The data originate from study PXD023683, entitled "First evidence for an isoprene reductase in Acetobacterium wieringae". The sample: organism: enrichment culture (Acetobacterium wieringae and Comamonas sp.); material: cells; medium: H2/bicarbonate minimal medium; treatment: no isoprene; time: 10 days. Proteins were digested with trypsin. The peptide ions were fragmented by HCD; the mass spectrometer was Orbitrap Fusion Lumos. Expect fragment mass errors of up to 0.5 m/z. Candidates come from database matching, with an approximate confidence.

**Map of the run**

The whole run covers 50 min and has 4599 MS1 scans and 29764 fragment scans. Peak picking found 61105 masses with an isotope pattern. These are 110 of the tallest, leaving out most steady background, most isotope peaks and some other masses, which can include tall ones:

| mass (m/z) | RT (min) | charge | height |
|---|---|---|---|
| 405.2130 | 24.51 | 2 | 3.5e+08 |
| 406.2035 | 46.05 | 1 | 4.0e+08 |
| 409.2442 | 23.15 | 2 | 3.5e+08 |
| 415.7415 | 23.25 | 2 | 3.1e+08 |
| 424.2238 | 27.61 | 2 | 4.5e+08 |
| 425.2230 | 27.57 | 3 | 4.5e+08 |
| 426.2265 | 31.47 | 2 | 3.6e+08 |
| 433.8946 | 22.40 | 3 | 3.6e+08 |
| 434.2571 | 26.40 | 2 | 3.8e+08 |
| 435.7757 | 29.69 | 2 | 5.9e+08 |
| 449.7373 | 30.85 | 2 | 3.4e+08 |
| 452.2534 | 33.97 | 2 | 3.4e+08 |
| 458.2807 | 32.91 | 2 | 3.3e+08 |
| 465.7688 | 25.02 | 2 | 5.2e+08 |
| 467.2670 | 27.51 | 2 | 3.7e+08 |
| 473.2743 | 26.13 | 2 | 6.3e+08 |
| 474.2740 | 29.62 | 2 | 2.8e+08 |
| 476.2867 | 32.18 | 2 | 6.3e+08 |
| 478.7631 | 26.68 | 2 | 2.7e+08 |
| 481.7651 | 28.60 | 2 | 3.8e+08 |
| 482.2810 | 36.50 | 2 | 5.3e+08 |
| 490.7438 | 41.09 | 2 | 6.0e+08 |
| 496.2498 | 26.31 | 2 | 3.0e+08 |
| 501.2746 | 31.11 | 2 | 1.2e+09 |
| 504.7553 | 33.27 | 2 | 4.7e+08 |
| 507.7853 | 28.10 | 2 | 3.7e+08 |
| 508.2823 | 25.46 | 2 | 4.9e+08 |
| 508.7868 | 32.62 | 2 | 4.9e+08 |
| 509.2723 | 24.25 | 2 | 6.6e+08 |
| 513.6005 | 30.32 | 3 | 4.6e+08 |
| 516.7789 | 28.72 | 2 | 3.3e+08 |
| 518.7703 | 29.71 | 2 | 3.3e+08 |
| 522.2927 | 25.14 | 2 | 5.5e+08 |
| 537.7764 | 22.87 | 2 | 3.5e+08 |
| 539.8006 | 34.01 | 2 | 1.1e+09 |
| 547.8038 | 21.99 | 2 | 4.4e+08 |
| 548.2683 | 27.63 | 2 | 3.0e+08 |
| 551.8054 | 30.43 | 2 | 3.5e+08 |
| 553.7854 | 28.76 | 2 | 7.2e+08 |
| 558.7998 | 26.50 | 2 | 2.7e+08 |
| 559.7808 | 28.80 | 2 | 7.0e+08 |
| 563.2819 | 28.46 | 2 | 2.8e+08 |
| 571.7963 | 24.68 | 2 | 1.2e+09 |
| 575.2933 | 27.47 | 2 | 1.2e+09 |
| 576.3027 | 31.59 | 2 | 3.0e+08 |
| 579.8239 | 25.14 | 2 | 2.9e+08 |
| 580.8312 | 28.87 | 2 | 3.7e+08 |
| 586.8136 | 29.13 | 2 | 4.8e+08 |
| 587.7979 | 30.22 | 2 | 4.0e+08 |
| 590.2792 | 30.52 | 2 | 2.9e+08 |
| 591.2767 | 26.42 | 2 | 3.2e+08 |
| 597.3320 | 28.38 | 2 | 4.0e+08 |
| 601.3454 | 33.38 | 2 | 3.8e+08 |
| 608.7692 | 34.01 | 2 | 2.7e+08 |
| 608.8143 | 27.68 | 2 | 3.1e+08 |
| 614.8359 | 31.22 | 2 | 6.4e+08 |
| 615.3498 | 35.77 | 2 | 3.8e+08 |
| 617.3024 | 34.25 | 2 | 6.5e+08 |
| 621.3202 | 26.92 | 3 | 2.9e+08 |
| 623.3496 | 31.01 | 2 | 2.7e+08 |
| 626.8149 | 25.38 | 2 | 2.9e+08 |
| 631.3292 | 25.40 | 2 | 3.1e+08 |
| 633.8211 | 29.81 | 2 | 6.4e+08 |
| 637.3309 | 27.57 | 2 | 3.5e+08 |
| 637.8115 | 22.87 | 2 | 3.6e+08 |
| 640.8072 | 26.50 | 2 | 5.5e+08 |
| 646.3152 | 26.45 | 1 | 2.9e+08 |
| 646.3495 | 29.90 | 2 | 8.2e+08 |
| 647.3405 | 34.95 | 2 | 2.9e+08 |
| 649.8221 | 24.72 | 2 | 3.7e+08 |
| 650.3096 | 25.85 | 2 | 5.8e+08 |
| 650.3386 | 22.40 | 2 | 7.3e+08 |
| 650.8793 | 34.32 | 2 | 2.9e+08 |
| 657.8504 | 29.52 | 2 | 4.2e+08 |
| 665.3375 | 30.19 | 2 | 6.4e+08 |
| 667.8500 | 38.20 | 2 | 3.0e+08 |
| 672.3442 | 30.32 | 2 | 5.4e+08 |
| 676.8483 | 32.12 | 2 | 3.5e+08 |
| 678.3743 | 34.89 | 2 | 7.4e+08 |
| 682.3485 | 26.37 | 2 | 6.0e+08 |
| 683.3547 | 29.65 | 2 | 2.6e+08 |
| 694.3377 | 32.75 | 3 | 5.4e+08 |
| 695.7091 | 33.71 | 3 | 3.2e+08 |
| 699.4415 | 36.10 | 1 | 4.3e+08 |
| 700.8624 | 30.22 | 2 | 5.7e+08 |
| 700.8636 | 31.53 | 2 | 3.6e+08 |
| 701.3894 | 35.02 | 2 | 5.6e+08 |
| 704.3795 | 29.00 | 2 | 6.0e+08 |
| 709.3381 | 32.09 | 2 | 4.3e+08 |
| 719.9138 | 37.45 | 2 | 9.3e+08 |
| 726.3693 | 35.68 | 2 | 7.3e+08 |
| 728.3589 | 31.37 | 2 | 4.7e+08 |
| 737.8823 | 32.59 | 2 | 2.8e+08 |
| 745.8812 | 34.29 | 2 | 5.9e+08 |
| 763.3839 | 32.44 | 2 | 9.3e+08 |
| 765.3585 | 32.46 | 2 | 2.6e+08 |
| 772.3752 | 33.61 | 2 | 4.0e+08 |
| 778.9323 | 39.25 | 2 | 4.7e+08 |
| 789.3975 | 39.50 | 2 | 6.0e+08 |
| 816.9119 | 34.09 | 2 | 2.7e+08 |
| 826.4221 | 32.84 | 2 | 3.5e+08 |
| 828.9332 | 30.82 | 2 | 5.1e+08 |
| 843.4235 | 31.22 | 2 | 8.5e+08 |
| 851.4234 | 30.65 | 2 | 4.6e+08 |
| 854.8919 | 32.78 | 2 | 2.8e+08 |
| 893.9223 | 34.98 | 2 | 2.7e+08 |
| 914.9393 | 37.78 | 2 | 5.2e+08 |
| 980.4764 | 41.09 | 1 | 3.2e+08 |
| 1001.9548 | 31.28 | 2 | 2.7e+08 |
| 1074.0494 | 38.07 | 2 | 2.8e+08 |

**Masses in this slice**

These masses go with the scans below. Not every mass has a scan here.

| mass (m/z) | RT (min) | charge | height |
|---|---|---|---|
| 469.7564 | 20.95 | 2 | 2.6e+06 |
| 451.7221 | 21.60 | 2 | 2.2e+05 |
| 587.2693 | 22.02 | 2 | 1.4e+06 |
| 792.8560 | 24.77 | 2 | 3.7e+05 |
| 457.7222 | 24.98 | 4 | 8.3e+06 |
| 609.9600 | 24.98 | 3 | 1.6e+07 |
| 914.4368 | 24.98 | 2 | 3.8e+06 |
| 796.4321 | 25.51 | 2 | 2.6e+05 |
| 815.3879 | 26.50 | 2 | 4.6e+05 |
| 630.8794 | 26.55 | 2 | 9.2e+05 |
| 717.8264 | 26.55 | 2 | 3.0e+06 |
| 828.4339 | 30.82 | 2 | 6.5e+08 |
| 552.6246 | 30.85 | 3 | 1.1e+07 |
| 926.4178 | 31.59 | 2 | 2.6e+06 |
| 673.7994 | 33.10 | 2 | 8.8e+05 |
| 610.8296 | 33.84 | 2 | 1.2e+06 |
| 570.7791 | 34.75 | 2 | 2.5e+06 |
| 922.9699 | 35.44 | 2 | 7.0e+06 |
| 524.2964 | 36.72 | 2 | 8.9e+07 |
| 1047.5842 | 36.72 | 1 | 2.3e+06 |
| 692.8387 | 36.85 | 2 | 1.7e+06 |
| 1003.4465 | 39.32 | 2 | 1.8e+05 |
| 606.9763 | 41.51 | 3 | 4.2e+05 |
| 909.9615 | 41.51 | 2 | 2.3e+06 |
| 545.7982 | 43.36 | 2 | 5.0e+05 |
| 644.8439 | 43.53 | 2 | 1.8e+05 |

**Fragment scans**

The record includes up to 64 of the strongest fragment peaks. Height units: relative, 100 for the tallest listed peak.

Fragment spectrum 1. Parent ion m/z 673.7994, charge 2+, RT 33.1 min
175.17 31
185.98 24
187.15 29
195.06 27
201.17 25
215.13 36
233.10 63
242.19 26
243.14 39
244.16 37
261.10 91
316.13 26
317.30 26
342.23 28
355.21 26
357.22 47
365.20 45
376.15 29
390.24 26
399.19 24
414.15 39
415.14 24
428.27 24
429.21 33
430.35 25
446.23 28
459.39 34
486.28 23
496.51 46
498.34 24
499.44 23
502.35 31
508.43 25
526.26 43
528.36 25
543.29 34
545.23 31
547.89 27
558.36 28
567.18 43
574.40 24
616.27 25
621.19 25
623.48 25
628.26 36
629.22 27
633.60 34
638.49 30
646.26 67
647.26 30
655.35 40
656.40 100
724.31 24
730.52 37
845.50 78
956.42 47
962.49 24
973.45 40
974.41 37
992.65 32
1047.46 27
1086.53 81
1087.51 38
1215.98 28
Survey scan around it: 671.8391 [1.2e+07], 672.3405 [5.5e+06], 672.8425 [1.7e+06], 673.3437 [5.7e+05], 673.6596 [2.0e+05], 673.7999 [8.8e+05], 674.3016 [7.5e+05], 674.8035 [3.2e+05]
Peptide: MELQDYSDFAK
Estimated confidence: secure
Peak annotations: y2-NH3 = 201.17, a2 = 233.10, b2-H2O = 243.14, b2 = 261.10, y3 = 365.20, b4 = 502.35, y5 = 567.18, y6 = 730.52, y7 = 845.50, y8 = 973.45, y9 = 1086.53, y9 M+1 = 1087.51

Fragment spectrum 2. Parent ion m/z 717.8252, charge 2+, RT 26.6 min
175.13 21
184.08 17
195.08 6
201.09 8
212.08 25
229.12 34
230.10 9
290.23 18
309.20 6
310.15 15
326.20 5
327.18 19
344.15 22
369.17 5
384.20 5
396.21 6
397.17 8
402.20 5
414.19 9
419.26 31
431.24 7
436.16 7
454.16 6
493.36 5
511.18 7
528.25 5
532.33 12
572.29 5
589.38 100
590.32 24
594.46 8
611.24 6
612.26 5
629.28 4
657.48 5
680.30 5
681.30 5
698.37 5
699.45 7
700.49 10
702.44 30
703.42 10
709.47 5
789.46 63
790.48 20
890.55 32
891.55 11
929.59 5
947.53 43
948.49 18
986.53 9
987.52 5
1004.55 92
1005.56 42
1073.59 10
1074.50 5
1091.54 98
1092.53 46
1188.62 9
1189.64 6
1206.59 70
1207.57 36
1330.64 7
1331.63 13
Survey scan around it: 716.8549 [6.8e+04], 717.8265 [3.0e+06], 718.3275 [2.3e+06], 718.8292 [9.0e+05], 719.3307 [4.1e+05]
Peptide: NNDSGGTSIGIEDR
Estimated confidence: secure
Peak annotations: y1 = 175.13, a2 = 201.09, b2-NH3 = 212.08, b2 = 229.12, y2 = 290.23, b3-H2O = 326.20, b3-NH3 = 327.18, b3 = 344.15, y3-NH3 = 402.20, b4-NH3 = 414.19, y3 = 419.26, b4 = 431.24, b6-NH3 = 528.25, y4 = 532.33, y5-NH3 = 572.29, y5 = 589.38, y5 M+1 = 590.32, b7-NH3 = 629.28, y6 = 702.44, y6 M+1 = 703.42, y7 = 789.46, y7 M+1 = 790.48, y8 = 890.55, y8 M+1 = 891.55, y9-H2O = 929.59, y9 = 947.53, y9 M+1 = 948.49, y10-H2O = 986.53, y10 = 1004.55, y10 M+1 = 1005.56, y11-H2O = 1073.59, y11 = 1091.54, y11 M+1 = 1092.53, y12-H2O = 1188.62, y12 = 1206.59, y12 M+1 = 1207.57

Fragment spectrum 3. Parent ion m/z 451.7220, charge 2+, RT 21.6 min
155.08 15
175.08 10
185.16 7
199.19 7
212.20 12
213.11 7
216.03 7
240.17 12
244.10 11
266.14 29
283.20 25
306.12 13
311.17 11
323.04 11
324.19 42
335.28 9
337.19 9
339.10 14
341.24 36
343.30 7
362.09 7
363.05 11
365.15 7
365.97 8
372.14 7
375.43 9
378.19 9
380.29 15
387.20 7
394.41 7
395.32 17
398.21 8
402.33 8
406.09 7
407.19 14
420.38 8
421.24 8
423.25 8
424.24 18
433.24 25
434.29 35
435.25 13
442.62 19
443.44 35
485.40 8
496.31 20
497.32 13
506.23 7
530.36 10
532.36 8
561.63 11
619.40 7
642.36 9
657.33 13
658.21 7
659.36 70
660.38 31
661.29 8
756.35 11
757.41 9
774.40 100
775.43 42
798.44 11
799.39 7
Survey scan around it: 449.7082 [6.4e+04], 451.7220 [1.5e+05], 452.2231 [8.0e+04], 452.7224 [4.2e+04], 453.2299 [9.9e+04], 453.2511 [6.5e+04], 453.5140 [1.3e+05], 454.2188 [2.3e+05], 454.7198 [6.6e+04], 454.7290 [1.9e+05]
Peptide: KDYTYGR
Estimated confidence: favoured
Peak annotations: y1 = 175.08, b2 = 244.10, y3-NH3 = 378.19, y3 = 395.32, b3 = 407.19, prec-H2O++ = 442.62, y4 = 496.31, y5-NH3 = 642.36, y5 = 659.36, y5 M+1 = 660.38, y6-H2O = 756.35, y6 = 774.40, y6 M+1 = 775.43

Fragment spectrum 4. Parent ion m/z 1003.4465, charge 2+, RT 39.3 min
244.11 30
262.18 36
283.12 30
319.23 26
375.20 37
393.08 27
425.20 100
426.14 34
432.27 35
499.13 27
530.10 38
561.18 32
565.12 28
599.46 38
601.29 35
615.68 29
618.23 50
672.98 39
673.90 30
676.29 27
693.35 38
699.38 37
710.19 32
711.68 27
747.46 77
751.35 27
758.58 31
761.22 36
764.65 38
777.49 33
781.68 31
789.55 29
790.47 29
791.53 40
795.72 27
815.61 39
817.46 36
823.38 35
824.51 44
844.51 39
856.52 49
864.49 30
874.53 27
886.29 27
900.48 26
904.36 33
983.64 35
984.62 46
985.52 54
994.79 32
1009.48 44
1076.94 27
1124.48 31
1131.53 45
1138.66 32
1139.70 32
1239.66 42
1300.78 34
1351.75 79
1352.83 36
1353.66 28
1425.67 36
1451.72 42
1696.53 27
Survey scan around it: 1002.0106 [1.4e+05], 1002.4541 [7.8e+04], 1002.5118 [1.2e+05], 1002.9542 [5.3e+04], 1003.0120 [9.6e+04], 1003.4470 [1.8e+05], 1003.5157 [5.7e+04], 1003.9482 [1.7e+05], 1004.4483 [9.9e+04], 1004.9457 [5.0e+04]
Peptide: YFNMVLNDADFDEIDGK
Estimated confidence: secure
Peak annotations: a2 = 283.12, y3 = 319.23, b3 = 425.20, b3 M+1 = 426.14, y4 = 432.27, y5 = 561.18, y6 = 676.29, b6-NH3 = 751.35, y14++ = 791.53, y7 = 823.38, b7-H2O = 864.49, prec-H2O++ = 994.79, y9 = 1009.48, y10 = 1124.48, y12 = 1351.75, y12 M+1 = 1352.83

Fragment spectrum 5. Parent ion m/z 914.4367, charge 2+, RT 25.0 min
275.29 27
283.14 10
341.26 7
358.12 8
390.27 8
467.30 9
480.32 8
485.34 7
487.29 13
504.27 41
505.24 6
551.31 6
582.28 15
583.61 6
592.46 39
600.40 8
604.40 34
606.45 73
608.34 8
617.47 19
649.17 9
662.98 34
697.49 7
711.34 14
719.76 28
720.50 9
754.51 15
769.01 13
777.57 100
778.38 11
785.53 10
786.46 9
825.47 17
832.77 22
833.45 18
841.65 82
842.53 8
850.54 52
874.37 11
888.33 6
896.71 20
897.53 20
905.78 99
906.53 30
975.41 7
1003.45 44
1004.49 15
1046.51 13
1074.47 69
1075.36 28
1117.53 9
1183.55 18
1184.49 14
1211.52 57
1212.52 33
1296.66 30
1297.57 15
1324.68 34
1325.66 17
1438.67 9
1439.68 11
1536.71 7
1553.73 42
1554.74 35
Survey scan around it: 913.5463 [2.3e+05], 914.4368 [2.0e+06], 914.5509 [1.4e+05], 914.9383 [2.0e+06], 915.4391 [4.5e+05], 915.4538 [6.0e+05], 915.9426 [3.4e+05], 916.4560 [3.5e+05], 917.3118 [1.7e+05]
Peptide: YFRDEYEAHINDKK
Estimated confidence: secure
Peak annotations: y2 = 275.29, a2 = 283.14, y3 = 390.27, b3 = 467.30, y4-NH3 = 487.29, y4 = 504.27, y4 M+1 = 505.24, b4 = 582.28, y5-NH3 = 600.40, b9++ = 606.45, y5 = 617.47, b10++ = 662.98, b5 = 711.34, y6 = 754.51, b12++ = 777.57, y7 = 825.47, b13++ = 841.65, b6 = 874.37, prec-H2O++ = 905.78, a7 = 975.41, b7 = 1003.45, b7 M+1 = 1004.49, a8 = 1046.51, b8 = 1074.47, b8 M+1 = 1075.36, y9 = 1117.53, a9 = 1183.55, b9 = 1211.52, b9 M+1 = 1212.52, a10 = 1296.66, b10 = 1324.68, b10 M+1 = 1325.66, b11 = 1438.67, b12-NH3 = 1536.71, b12 = 1553.73, b12 M+1 = 1554.74

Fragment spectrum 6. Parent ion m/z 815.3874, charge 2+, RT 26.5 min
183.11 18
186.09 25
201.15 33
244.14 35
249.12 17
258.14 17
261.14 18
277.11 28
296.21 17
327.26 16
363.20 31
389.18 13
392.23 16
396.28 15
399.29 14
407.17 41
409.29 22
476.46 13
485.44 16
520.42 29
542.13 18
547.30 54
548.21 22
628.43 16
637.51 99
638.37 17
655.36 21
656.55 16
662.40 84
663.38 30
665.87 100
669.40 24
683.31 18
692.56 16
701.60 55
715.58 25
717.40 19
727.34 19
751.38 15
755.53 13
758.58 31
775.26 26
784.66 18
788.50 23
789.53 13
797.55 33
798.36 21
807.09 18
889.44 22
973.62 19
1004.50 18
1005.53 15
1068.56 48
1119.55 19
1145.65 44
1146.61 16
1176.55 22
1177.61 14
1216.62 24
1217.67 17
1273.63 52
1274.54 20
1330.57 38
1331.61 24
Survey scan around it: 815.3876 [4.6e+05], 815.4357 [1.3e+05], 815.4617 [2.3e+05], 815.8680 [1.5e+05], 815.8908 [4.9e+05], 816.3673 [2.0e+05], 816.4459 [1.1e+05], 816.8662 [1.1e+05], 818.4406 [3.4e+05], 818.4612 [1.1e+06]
Peptide: VTVGPGDDNIDGTGANK
Estimated confidence: secure
Peak annotations: b2-H2O = 183.11, b2 = 201.15, y2-NH3 = 244.14, y2 = 261.14, y4 = 389.18, y6 = 547.30, y6 M+1 = 548.21, y13++ = 637.51, y7 = 662.40, y7 M+1 = 663.38, y14++ = 665.87, y15++ = 715.58, y9 = 889.44, y10 = 1004.50, y11 = 1119.55, y12 = 1176.55, y12 M+1 = 1177.61, y13 = 1273.63, y13 M+1 = 1274.54, y14 = 1330.57, y14 M+1 = 1331.61

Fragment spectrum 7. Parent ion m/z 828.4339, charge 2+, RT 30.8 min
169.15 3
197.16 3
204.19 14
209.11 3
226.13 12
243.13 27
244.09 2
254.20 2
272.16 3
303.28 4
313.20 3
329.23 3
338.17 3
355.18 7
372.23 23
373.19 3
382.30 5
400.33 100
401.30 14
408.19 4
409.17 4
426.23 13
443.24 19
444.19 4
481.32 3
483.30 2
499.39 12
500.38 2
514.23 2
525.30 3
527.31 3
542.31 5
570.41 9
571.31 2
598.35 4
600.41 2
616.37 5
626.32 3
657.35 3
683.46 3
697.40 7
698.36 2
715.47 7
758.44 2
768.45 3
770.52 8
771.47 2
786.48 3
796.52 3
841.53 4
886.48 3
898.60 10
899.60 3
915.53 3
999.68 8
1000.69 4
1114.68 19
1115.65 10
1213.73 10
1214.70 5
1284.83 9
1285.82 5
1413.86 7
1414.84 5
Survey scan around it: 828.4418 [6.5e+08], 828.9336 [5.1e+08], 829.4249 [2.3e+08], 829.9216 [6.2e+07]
Peptide: NQEAVDTGASIAVPVGK
Estimated confidence: secure
Peak annotations: y2 = 204.19, b2-NH3 = 226.13, b2 = 243.13, y3 = 303.28, b3-NH3 = 355.18, b3 = 372.23, b3 M+1 = 373.19, y4-H2O = 382.30, y4 = 400.33, y4 M+1 = 401.30, b4-NH3 = 426.23, b4 = 443.24, b4 M+1 = 444.19, y5-H2O = 481.32, y5 = 499.39, a5 = 514.23, b5-NH3 = 525.30, b5 = 542.31, y6 = 570.41, y6 M+1 = 571.31, b6 = 657.35, y7 = 683.46, b7 = 758.44, y8 = 770.52, y9 = 841.53, b9 = 886.48, y10 = 898.60, y10 M+1 = 899.60, y11 = 999.68, y11 M+1 = 1000.69, y12 = 1114.68, y12 M+1 = 1115.65, y13 = 1213.73, y13 M+1 = 1214.70, y14 = 1284.83, y14 M+1 = 1285.82, y15 = 1413.86, y15 M+1 = 1414.84

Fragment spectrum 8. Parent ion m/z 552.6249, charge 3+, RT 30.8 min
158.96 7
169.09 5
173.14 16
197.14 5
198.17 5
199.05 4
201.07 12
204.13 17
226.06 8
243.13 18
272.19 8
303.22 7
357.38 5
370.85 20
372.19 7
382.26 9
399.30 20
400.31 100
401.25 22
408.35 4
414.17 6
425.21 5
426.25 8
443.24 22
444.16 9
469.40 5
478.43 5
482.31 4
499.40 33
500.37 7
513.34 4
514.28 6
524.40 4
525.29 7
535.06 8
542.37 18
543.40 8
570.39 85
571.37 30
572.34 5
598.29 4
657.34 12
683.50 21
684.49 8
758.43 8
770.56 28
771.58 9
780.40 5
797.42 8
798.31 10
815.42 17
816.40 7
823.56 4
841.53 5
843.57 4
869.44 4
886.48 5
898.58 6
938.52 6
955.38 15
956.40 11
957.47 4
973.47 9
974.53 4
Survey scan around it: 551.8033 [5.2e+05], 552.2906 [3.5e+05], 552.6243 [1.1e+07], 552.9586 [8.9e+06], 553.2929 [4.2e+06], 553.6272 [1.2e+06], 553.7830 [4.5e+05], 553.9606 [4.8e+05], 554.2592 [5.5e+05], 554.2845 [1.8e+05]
The same neutral mass as scan 7, in a different charge state and at about the same time. Recurring here: scan 7's y3, y4, y5, y6, y7, y8, y9 and y10.
Peptide: NQEAVDTGASIAVPVGK
Estimated confidence: secure
Peak annotations: y2 = 204.13, b2-NH3 = 226.06, b2 = 243.13, y3 = 303.22, b3 = 372.19, y4-H2O = 382.26, b8-H2O++ = 399.30, y4 = 400.31, y4 M+1 = 401.25, b8++ = 408.35, b4-H2O = 425.21, b4-NH3 = 426.25, b4 = 443.24, b4 M+1 = 444.16, y5-NH3 = 482.31, y5 = 499.40, a5 = 514.28, b5-NH3 = 525.29, b5 = 542.37, b5 M+1 = 543.40, y6 = 570.39, y6 M+1 = 571.37, b6 = 657.34, y7 = 683.50, y7 M+1 = 684.49, b7 = 758.43, y8 = 770.56, b8-H2O = 797.42, b8 = 815.42, b8 M+1 = 816.40, y9-H2O = 823.56, y9 = 841.53, b9-NH3 = 869.44, b9 = 886.48, y10 = 898.58, b10 = 973.47, b10 M+1 = 974.53

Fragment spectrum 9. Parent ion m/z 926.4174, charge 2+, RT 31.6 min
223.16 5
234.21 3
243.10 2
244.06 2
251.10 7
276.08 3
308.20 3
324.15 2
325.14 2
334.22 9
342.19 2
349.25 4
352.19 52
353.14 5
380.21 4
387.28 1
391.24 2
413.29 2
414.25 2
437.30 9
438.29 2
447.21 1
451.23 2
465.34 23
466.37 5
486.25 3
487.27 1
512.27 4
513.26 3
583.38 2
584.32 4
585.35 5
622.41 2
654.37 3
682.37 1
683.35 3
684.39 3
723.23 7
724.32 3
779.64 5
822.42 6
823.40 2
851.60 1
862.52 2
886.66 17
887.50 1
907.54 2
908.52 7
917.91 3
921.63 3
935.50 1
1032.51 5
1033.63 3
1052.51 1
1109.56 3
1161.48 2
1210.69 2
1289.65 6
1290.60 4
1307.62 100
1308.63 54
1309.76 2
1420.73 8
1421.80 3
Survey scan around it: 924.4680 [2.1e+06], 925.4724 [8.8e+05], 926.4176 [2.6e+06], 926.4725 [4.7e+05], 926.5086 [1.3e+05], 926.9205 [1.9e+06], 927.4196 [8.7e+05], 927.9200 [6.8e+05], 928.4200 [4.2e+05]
Peptide: [+42.0106]-LSWDEFDKEDPTEAK
Estimated confidence: favoured
Peak annotations: b7 = 935.50, y9 = 1032.51, y9 M+1 = 1033.63, y10-H2O = 1161.48, b10-H2O = 1289.65, b10 = 1307.62, y11 = 1308.63, y11 M+1 = 1309.76

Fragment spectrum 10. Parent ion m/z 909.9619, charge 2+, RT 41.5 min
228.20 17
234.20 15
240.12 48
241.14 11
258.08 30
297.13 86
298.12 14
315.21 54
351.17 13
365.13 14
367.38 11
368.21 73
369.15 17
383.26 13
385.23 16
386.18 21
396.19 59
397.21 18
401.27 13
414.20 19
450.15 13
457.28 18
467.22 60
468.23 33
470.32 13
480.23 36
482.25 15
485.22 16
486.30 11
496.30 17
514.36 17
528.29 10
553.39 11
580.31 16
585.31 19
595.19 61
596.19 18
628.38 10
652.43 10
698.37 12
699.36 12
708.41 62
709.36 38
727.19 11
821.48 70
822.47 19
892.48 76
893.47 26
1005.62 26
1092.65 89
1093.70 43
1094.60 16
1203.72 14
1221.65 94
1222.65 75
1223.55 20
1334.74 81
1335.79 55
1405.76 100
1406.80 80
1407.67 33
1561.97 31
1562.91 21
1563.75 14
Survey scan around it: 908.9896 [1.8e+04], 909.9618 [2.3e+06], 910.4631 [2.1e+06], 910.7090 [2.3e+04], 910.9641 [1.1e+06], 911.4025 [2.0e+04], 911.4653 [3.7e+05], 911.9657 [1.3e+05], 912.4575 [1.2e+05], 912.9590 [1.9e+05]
Peptide: EQGVALESLAIIDDMSK
Estimated confidence: secure
Peak annotations: y2 = 234.20, b2-H2O = 240.12, b2 = 258.08, b3-H2O = 297.13, b3 = 315.21, y3 = 365.13, a4 = 386.18, b4-H2O = 396.19, b4 = 414.20, a5 = 457.28, b5-H2O = 467.22, y4 = 480.23, b5 = 485.22, b6-H2O = 580.31, y5 = 595.19, y5 M+1 = 596.19, y6 = 708.41, y7 = 821.48, y7 M+1 = 822.47, y8 = 892.48, y8 M+1 = 893.47, y9 = 1005.62, y10 = 1092.65, y10 M+1 = 1093.70, y11-H2O = 1203.72, y11 = 1221.65, y11 M+1 = 1222.65, y12 = 1334.74, y12 M+1 = 1335.79, y13 = 1405.76, y13 M+1 = 1406.80, y15 = 1561.97, y15 M+1 = 1562.91

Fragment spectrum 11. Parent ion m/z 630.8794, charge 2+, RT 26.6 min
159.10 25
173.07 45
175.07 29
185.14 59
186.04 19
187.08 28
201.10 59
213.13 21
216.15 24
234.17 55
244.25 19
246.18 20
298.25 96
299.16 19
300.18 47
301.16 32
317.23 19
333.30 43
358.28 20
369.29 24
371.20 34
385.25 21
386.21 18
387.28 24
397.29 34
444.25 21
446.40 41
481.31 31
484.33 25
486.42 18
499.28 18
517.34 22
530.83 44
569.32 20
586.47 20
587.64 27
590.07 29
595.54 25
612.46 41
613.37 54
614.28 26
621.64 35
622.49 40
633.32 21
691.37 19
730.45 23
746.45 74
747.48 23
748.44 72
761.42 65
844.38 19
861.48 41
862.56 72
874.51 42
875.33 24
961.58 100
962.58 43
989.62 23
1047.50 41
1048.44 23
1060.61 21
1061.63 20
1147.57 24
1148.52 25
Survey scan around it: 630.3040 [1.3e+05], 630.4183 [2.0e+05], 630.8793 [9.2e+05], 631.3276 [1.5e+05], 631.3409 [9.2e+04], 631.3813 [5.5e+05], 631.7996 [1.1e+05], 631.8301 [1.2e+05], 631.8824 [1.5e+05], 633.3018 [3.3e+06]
Peptide: IVSSLSSSLLVR
Estimated confidence: secure
Peak annotations: y1 = 175.07, a2 = 185.14, b2 = 213.13, b3 = 300.18, y3-H2O or b4-H2O = 369.29, y3 or b4 = 387.28, y9++ = 481.31, b6-H2O = 569.32, prec-H2O++ = 621.64, y7 = 761.42, y8 = 874.51, y8 M+1 = 875.33, y9 = 961.58, y9 M+1 = 962.58, y11 = 1147.57

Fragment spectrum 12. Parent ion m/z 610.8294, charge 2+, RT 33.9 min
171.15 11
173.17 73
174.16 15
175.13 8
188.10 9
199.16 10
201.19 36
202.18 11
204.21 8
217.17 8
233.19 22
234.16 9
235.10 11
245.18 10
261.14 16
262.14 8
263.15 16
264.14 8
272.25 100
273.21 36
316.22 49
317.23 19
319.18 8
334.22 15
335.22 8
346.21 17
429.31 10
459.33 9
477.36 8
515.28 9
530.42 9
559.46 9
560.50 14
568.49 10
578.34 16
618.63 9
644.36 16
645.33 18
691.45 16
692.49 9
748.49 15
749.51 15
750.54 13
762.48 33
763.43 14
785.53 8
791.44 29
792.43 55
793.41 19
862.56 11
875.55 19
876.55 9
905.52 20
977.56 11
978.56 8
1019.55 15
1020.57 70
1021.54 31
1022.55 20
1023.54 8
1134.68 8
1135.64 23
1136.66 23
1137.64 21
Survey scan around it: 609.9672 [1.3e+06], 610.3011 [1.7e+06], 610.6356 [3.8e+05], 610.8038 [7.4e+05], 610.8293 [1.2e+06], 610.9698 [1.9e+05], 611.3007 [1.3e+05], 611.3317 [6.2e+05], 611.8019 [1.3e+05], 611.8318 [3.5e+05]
Peptide: TPFIAITGTN[+0.9840]GK
Estimated confidence: probable
Peak annotations: a2 = 171.15, b2 = 199.16, y2 = 204.21, y3 = 319.18, b3 = 346.21, b4 = 459.33, y5 = 477.36, b5 = 530.42, y11++ = 560.50, y6 = 578.34, y7 = 691.45, y7 M+1 = 692.49, y8 = 762.48, y8 M+1 = 763.43, y9 = 875.55, y9 M+1 = 876.55

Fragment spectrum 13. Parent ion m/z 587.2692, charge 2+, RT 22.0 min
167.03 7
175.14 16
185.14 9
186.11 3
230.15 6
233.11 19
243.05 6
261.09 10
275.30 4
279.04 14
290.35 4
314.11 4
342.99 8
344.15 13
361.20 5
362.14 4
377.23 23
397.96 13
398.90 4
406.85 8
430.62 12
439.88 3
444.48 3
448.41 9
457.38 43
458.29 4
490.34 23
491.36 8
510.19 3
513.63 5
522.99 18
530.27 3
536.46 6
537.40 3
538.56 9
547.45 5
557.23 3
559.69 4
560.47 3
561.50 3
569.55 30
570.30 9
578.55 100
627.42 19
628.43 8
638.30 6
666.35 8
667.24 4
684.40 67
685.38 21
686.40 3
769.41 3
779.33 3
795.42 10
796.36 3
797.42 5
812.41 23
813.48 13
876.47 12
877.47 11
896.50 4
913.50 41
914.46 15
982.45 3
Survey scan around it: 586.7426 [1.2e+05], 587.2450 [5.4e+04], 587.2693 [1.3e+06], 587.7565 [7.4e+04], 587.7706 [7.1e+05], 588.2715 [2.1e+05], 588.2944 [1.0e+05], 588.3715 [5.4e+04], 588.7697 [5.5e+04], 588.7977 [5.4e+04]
Peptide: EMTQGHLSDR
Estimated confidence: secure
Peak annotations: y1 = 175.14, a2 = 233.11, b2-H2O = 243.05, b2 = 261.09, y6++ or b6++ = 342.99, b3-H2O = 344.15, b3 = 362.14, y3 = 377.23, y7++ = 406.85, y8-H2O++ = 448.41, y8++ = 457.38, y4 or b4 = 490.34, y9++ = 522.99, b5-NH3 = 530.27, prec-H2O++ = 578.55, y5 = 627.42, y5 M+1 = 628.43, y6 = 684.40, y6 M+1 = 685.38, a7 = 769.41, b7-H2O = 779.33, y7-NH3 = 795.42, y7-NH3 M+1 = 796.36, b7 = 797.42, y7 = 812.41, y7 M+1 = 813.48, y8-NH3 = 896.50, y8 = 913.50, y8 M+1 = 914.46, b9-NH3 = 982.45

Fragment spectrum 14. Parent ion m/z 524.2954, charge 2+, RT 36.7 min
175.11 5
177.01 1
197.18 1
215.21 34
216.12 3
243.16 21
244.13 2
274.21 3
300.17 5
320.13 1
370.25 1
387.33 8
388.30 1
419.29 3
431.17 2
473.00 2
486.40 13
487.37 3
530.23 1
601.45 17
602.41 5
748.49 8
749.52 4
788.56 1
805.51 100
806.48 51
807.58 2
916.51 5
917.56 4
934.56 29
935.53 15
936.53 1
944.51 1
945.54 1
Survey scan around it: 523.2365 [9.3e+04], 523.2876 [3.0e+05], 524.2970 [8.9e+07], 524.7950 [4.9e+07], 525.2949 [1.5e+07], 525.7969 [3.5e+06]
Peptide: LEGFDVLVR
Estimated confidence: secure
Peak annotations: y1 = 175.11, a2 = 215.21, b2 = 243.16, y2 = 274.21, b3 = 300.17, y3 = 387.33, y3 M+1 = 388.30, a4 = 419.29, y4 = 486.40, y4 M+1 = 487.37, y5 = 601.45, y5 M+1 = 602.41, y6 = 748.49, y6 M+1 = 749.52, y7 = 805.51, y7 M+1 = 806.48, y8-H2O = 916.51, y8 = 934.56, y8 M+1 = 935.53

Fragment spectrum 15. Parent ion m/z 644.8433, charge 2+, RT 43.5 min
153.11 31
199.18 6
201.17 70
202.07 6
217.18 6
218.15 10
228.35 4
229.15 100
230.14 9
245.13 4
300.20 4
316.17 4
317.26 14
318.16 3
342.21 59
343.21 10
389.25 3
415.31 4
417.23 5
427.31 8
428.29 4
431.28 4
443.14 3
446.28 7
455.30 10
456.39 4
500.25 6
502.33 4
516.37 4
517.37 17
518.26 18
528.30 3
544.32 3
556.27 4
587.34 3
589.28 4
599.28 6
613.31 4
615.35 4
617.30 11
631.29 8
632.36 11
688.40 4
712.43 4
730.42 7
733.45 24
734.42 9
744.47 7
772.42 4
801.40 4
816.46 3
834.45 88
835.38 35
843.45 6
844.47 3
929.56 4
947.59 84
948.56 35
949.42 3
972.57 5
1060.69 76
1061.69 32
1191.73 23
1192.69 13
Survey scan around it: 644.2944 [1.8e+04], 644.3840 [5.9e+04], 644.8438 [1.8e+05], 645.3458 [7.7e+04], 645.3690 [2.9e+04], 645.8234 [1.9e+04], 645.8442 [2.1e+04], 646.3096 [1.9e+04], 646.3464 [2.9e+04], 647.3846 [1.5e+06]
Peptide: PMIITTDAEVAK
Estimated confidence: secure
Peak annotations: a2 = 201.17, y2 = 218.15, b2 = 229.15, y3-NH3 = 300.20, y3 = 317.26, b3 = 342.21, a4 = 427.31, y4 = 446.28, b4 = 455.30, b4 M+1 = 456.39, y5-NH3 = 500.25, y5 = 517.37, a5 = 528.30, b5 = 556.27, y6-NH3 = 615.35, y6 = 632.36, y7 = 733.45, y7 M+1 = 734.42, a7 = 744.47, b7 = 772.42, y8-H2O = 816.46, y8 = 834.45, y8 M+1 = 835.38, b8 = 843.45, b8 M+1 = 844.47, y9-H2O = 929.56, y9 = 947.59, y9 M+1 = 948.56, b9 = 972.57, y10 = 1060.69, y10 M+1 = 1061.69, y11 = 1191.73, y11 M+1 = 1192.69

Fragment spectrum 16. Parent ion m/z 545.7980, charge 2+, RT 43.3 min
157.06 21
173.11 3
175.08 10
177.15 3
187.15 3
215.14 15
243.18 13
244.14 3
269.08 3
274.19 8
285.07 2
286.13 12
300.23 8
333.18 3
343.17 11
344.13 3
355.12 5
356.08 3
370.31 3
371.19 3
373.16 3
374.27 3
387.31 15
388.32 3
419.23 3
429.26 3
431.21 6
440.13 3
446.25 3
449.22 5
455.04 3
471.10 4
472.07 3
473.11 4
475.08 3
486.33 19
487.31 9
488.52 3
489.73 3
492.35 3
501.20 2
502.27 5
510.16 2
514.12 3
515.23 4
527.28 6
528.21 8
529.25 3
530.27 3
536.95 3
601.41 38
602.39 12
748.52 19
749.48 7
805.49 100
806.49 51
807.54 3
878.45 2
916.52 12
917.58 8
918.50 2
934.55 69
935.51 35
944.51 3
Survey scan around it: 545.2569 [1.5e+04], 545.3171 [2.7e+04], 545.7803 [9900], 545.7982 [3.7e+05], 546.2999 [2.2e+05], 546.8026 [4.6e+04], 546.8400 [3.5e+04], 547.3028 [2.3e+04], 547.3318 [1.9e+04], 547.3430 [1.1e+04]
Relative to scan 14, the neutral mass is about 43.01 Da heavier. Shared peaks include that scan's y1, y2, y3, y4, y5, y6, y7 and y8. Moved by the same mass: scan 14's b2 to 286.13, b3 to 343.17.
Peptide: [+43.0058]-LEGFDVLVR
Estimated confidence: favoured
Peak annotations: b1 = 157.06, y1 = 175.08, y2 = 274.19, b2 = 286.13, b3 = 343.17, y3-NH3 = 370.31, y3 = 387.31, y3 M+1 = 388.32, y4 = 486.33, y5 = 601.41, y5 M+1 = 602.39, y6 = 748.52, y6 M+1 = 749.48, y7 = 805.49, y7 M+1 = 806.49, b8 = 916.52, y8 = 934.55, y8 M+1 = 935.51

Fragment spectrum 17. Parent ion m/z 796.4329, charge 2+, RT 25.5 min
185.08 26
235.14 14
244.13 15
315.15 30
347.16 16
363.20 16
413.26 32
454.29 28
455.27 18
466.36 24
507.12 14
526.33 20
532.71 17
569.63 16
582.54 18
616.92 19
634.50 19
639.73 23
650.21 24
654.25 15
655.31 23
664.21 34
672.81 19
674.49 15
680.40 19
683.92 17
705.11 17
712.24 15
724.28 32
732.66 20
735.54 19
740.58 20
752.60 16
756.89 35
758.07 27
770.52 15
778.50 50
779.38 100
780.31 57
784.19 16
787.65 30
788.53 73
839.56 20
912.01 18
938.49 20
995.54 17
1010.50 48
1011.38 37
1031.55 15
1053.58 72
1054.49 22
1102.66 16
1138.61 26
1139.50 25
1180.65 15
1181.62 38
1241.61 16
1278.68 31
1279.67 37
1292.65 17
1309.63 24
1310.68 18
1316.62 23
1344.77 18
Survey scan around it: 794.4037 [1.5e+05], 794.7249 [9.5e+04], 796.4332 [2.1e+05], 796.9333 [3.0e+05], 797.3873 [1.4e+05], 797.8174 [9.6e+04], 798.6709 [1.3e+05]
Peptide: KLLVKPEEEYSEK
Estimated confidence: secure
Peak annotations: y3 = 363.20, b4 = 454.29, y4 = 526.33, b5 = 582.54, y5 = 655.31, y12++ = 732.66, y6 = 784.19, prec-H2O++ = 787.65, y8 = 1010.50, y8 M+1 = 1011.38, y9 = 1138.61, b11 = 1316.62

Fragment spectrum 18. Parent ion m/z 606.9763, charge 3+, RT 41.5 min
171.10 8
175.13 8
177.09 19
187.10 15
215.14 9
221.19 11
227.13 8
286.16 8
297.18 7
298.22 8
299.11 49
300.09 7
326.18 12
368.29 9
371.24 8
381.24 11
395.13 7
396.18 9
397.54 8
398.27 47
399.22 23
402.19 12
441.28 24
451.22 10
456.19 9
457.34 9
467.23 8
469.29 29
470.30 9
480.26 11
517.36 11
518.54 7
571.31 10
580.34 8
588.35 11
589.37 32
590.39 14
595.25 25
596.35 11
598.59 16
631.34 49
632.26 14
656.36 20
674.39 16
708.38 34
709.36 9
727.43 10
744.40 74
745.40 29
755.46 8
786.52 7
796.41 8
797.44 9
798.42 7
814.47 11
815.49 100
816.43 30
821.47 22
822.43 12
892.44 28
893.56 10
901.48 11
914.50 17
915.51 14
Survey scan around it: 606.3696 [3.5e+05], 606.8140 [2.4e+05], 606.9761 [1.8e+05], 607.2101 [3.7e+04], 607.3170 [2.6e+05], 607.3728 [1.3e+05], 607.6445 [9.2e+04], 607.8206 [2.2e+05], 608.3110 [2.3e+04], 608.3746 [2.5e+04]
The same neutral mass as scan 10, in a different charge state and at about the same time. Recurring here: that scan's y4, y5, y6, y7 and y8.
Peptide: EQGVALESLAIIDDMSK
Estimated confidence: secure
Peak annotations: b3-H2O = 297.18, y5++ or b3-NH3 = 298.22, b5-H2O = 467.23, y4 = 480.26, b6-H2O = 580.34, y5 = 595.25, y5 M+1 = 596.35, y6 = 708.38, b7 = 727.43, b8-H2O = 796.41, b8 = 814.47, y7 = 821.47, y7 M+1 = 822.43, y8 = 892.44, y8 M+1 = 893.56

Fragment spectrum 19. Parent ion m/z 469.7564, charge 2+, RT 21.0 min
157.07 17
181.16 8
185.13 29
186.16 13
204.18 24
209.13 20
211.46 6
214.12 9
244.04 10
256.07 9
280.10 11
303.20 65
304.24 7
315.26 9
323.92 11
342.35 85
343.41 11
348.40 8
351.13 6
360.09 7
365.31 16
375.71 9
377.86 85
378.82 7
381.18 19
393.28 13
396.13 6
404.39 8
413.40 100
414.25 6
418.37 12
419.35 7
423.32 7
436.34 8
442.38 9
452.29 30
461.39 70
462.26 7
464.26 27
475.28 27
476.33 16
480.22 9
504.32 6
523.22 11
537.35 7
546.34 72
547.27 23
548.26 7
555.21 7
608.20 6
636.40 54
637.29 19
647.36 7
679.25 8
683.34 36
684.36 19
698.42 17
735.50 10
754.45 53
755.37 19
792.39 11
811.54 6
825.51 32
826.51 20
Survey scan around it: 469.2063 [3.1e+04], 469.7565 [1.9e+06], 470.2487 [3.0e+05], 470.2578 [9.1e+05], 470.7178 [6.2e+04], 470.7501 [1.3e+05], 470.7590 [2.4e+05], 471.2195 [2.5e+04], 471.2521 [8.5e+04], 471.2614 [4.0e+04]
Peptide: IAAHAGDVGK
Estimated confidence: secure
Peak annotations: a2 = 157.07, b2 = 185.13, y2 = 204.18, b3 = 256.07, y3 = 303.20, y7++ = 342.35, a4 = 365.31, y8++ = 377.86, b4 = 393.28, y9++ = 413.40, y4 = 418.37, a5 = 436.34, b5 = 464.26, y5 = 475.28, b6-NH3 = 504.32, y6 = 546.34, y6 M+1 = 547.27, b7 = 636.40, b7 M+1 = 637.29, y7 = 683.34, y7 M+1 = 684.36, b8 = 735.50, y8 = 754.45, y8 M+1 = 755.37, b9 = 792.39, y9 = 825.51, y9 M+1 = 826.51

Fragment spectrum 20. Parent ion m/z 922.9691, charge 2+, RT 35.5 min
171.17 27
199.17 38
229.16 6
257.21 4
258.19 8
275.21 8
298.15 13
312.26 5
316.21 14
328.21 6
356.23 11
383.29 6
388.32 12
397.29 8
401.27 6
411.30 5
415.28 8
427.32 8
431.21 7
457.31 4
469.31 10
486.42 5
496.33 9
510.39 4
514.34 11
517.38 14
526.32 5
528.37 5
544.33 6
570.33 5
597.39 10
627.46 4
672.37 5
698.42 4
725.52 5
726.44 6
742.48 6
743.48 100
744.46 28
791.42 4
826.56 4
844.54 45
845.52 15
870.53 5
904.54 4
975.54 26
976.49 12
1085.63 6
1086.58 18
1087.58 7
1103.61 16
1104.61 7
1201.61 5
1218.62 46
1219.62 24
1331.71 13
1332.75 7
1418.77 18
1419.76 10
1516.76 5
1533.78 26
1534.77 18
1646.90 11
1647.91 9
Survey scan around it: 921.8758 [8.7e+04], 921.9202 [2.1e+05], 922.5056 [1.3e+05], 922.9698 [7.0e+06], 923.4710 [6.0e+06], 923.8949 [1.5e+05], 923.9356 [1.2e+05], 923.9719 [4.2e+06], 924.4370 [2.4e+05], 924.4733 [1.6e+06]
Peptide: VVIDSLDQMTPEELQK
Estimated confidence: secure
Peak annotations: a2 = 171.17, b2 = 199.17, y2-H2O = 257.21, y2-NH3 = 258.19, y2 = 275.21, b3 = 312.26, y3 = 388.32, b4 = 427.32, a5 = 486.42, b5-H2O = 496.33, b5 = 514.34, y4 = 517.38, b6 = 627.46, y6-NH3 = 726.44, b7 = 742.48, y6 = 743.48, y6 M+1 = 744.46, y7-H2O = 826.56, y7 = 844.54, y7 M+1 = 845.52, b8 = 870.53, y8 = 975.54, y8 M+1 = 976.49, y9-NH3 = 1086.58, y9-NH3 M+1 = 1087.58, y9 = 1103.61, y9 M+1 = 1104.61, y10-NH3 = 1201.61, y10 = 1218.62, y10 M+1 = 1219.62, y11 = 1331.71, y11 M+1 = 1332.75, y12 = 1418.77, y12 M+1 = 1419.76, y13-NH3 = 1516.76, y13 = 1533.78, y13 M+1 = 1534.77, y14 = 1646.90, y14 M+1 = 1647.91

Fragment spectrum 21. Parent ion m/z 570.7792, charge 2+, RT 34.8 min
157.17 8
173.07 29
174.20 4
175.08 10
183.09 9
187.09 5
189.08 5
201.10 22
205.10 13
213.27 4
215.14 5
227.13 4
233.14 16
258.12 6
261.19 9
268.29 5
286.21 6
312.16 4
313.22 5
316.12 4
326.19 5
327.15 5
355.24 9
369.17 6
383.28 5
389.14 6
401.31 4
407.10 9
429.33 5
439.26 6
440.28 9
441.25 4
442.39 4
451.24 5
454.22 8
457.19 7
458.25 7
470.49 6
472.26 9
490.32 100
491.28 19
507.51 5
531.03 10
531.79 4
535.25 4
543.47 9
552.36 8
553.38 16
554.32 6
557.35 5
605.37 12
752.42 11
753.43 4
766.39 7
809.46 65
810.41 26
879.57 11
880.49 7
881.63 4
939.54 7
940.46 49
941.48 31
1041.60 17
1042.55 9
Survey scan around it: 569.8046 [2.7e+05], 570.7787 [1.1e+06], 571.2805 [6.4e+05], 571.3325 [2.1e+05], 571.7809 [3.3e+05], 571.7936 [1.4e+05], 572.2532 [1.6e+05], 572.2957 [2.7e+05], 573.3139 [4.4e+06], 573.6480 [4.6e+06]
Peptide: VTMGFDPAFR
Estimated confidence: secure
Peak annotations: y1-H2O = 157.17, a2 = 173.07, y1 = 175.08, b2-H2O = 183.09, b2 = 201.10, b4 = 389.14, y4-H2O = 472.26, y4 = 490.32, y4 M+1 = 491.28, y5 = 605.37, y6 = 752.42, y6 M+1 = 753.43, y7 = 809.46, y7 M+1 = 810.41, y8 = 940.46, y8 M+1 = 941.48, y9 = 1041.60, y9 M+1 = 1042.55

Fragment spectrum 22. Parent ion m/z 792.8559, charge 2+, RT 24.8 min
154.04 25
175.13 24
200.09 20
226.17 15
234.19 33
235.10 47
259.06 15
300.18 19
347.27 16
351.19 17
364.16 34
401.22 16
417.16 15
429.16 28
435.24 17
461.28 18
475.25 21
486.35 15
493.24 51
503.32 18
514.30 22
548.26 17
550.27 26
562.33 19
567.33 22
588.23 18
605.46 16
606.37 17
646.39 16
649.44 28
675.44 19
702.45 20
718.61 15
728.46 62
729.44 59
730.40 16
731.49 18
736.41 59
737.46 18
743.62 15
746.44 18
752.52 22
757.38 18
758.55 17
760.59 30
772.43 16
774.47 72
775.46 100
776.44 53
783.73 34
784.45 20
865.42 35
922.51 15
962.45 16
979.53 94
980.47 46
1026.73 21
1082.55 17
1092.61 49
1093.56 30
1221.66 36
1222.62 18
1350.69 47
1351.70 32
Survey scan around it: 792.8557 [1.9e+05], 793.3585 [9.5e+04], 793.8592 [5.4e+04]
Peptide: SM[+15.9949]EEINESSTNISK
Estimated confidence: secure
Peak annotations: y2 = 234.19, b2 = 235.10, y3 = 347.27, b3 = 364.16, y4 = 461.28, b4-H2O = 475.25, b4 = 493.24, y5 = 562.33, b5-H2O = 588.23, b5 = 606.37, y6 = 649.44, b6-H2O = 702.45, y7 = 736.41, y7 M+1 = 737.46, prec-H2O++ = 783.73, y8 = 865.42, y9-NH3 = 962.45, y9 = 979.53, y9 M+1 = 980.47, y10 = 1092.61, y10 M+1 = 1093.56, y11 = 1221.66, y11 M+1 = 1222.62, y12 = 1350.69

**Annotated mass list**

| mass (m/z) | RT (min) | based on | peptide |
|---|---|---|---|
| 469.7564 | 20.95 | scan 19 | IAAHAGDVGK |
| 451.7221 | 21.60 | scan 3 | KDYTYGR (uncertain) |
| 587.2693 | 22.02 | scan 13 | EMTQGHLSDR |
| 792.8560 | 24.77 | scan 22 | SM[+15.9949]EEINESSTNISK |
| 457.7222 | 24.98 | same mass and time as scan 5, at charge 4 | YFRDEYEAHINDKK |
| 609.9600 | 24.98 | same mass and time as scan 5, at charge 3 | YFRDEYEAHINDKK |
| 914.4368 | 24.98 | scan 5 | YFRDEYEAHINDKK |
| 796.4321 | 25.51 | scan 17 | KLLVKPEEEYSEK |
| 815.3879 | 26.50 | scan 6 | VTVGPGDDNIDGTGANK |
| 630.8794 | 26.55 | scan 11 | IVSSLSSSLLVR |
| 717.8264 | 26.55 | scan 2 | NNDSGGTSIGIEDR |
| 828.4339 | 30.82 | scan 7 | NQEAVDTGASIAVPVGK |
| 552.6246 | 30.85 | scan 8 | NQEAVDTGASIAVPVGK |
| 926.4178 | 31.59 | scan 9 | [+42.0106]-LSWDEFDKEDPTEAK (uncertain) |
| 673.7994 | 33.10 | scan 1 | MELQDYSDFAK |
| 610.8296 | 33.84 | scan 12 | TPFIAITGTN[+0.9840]GK |
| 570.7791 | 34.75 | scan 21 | VTMGFDPAFR |
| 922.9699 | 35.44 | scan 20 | VVIDSLDQMTPEELQK |
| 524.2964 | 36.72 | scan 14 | LEGFDVLVR |
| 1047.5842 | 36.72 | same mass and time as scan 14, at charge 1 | LEGFDVLVR |
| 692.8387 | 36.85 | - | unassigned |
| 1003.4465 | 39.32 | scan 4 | YFNMVLNDADFDEIDGK |
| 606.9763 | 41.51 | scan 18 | EQGVALESLAIIDDMSK |
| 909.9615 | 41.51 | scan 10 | EQGVALESLAIIDDMSK |
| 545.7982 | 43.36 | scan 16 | [+43.0058]-LEGFDVLVR (uncertain) |
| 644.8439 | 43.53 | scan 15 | PMIITTDAEVAK |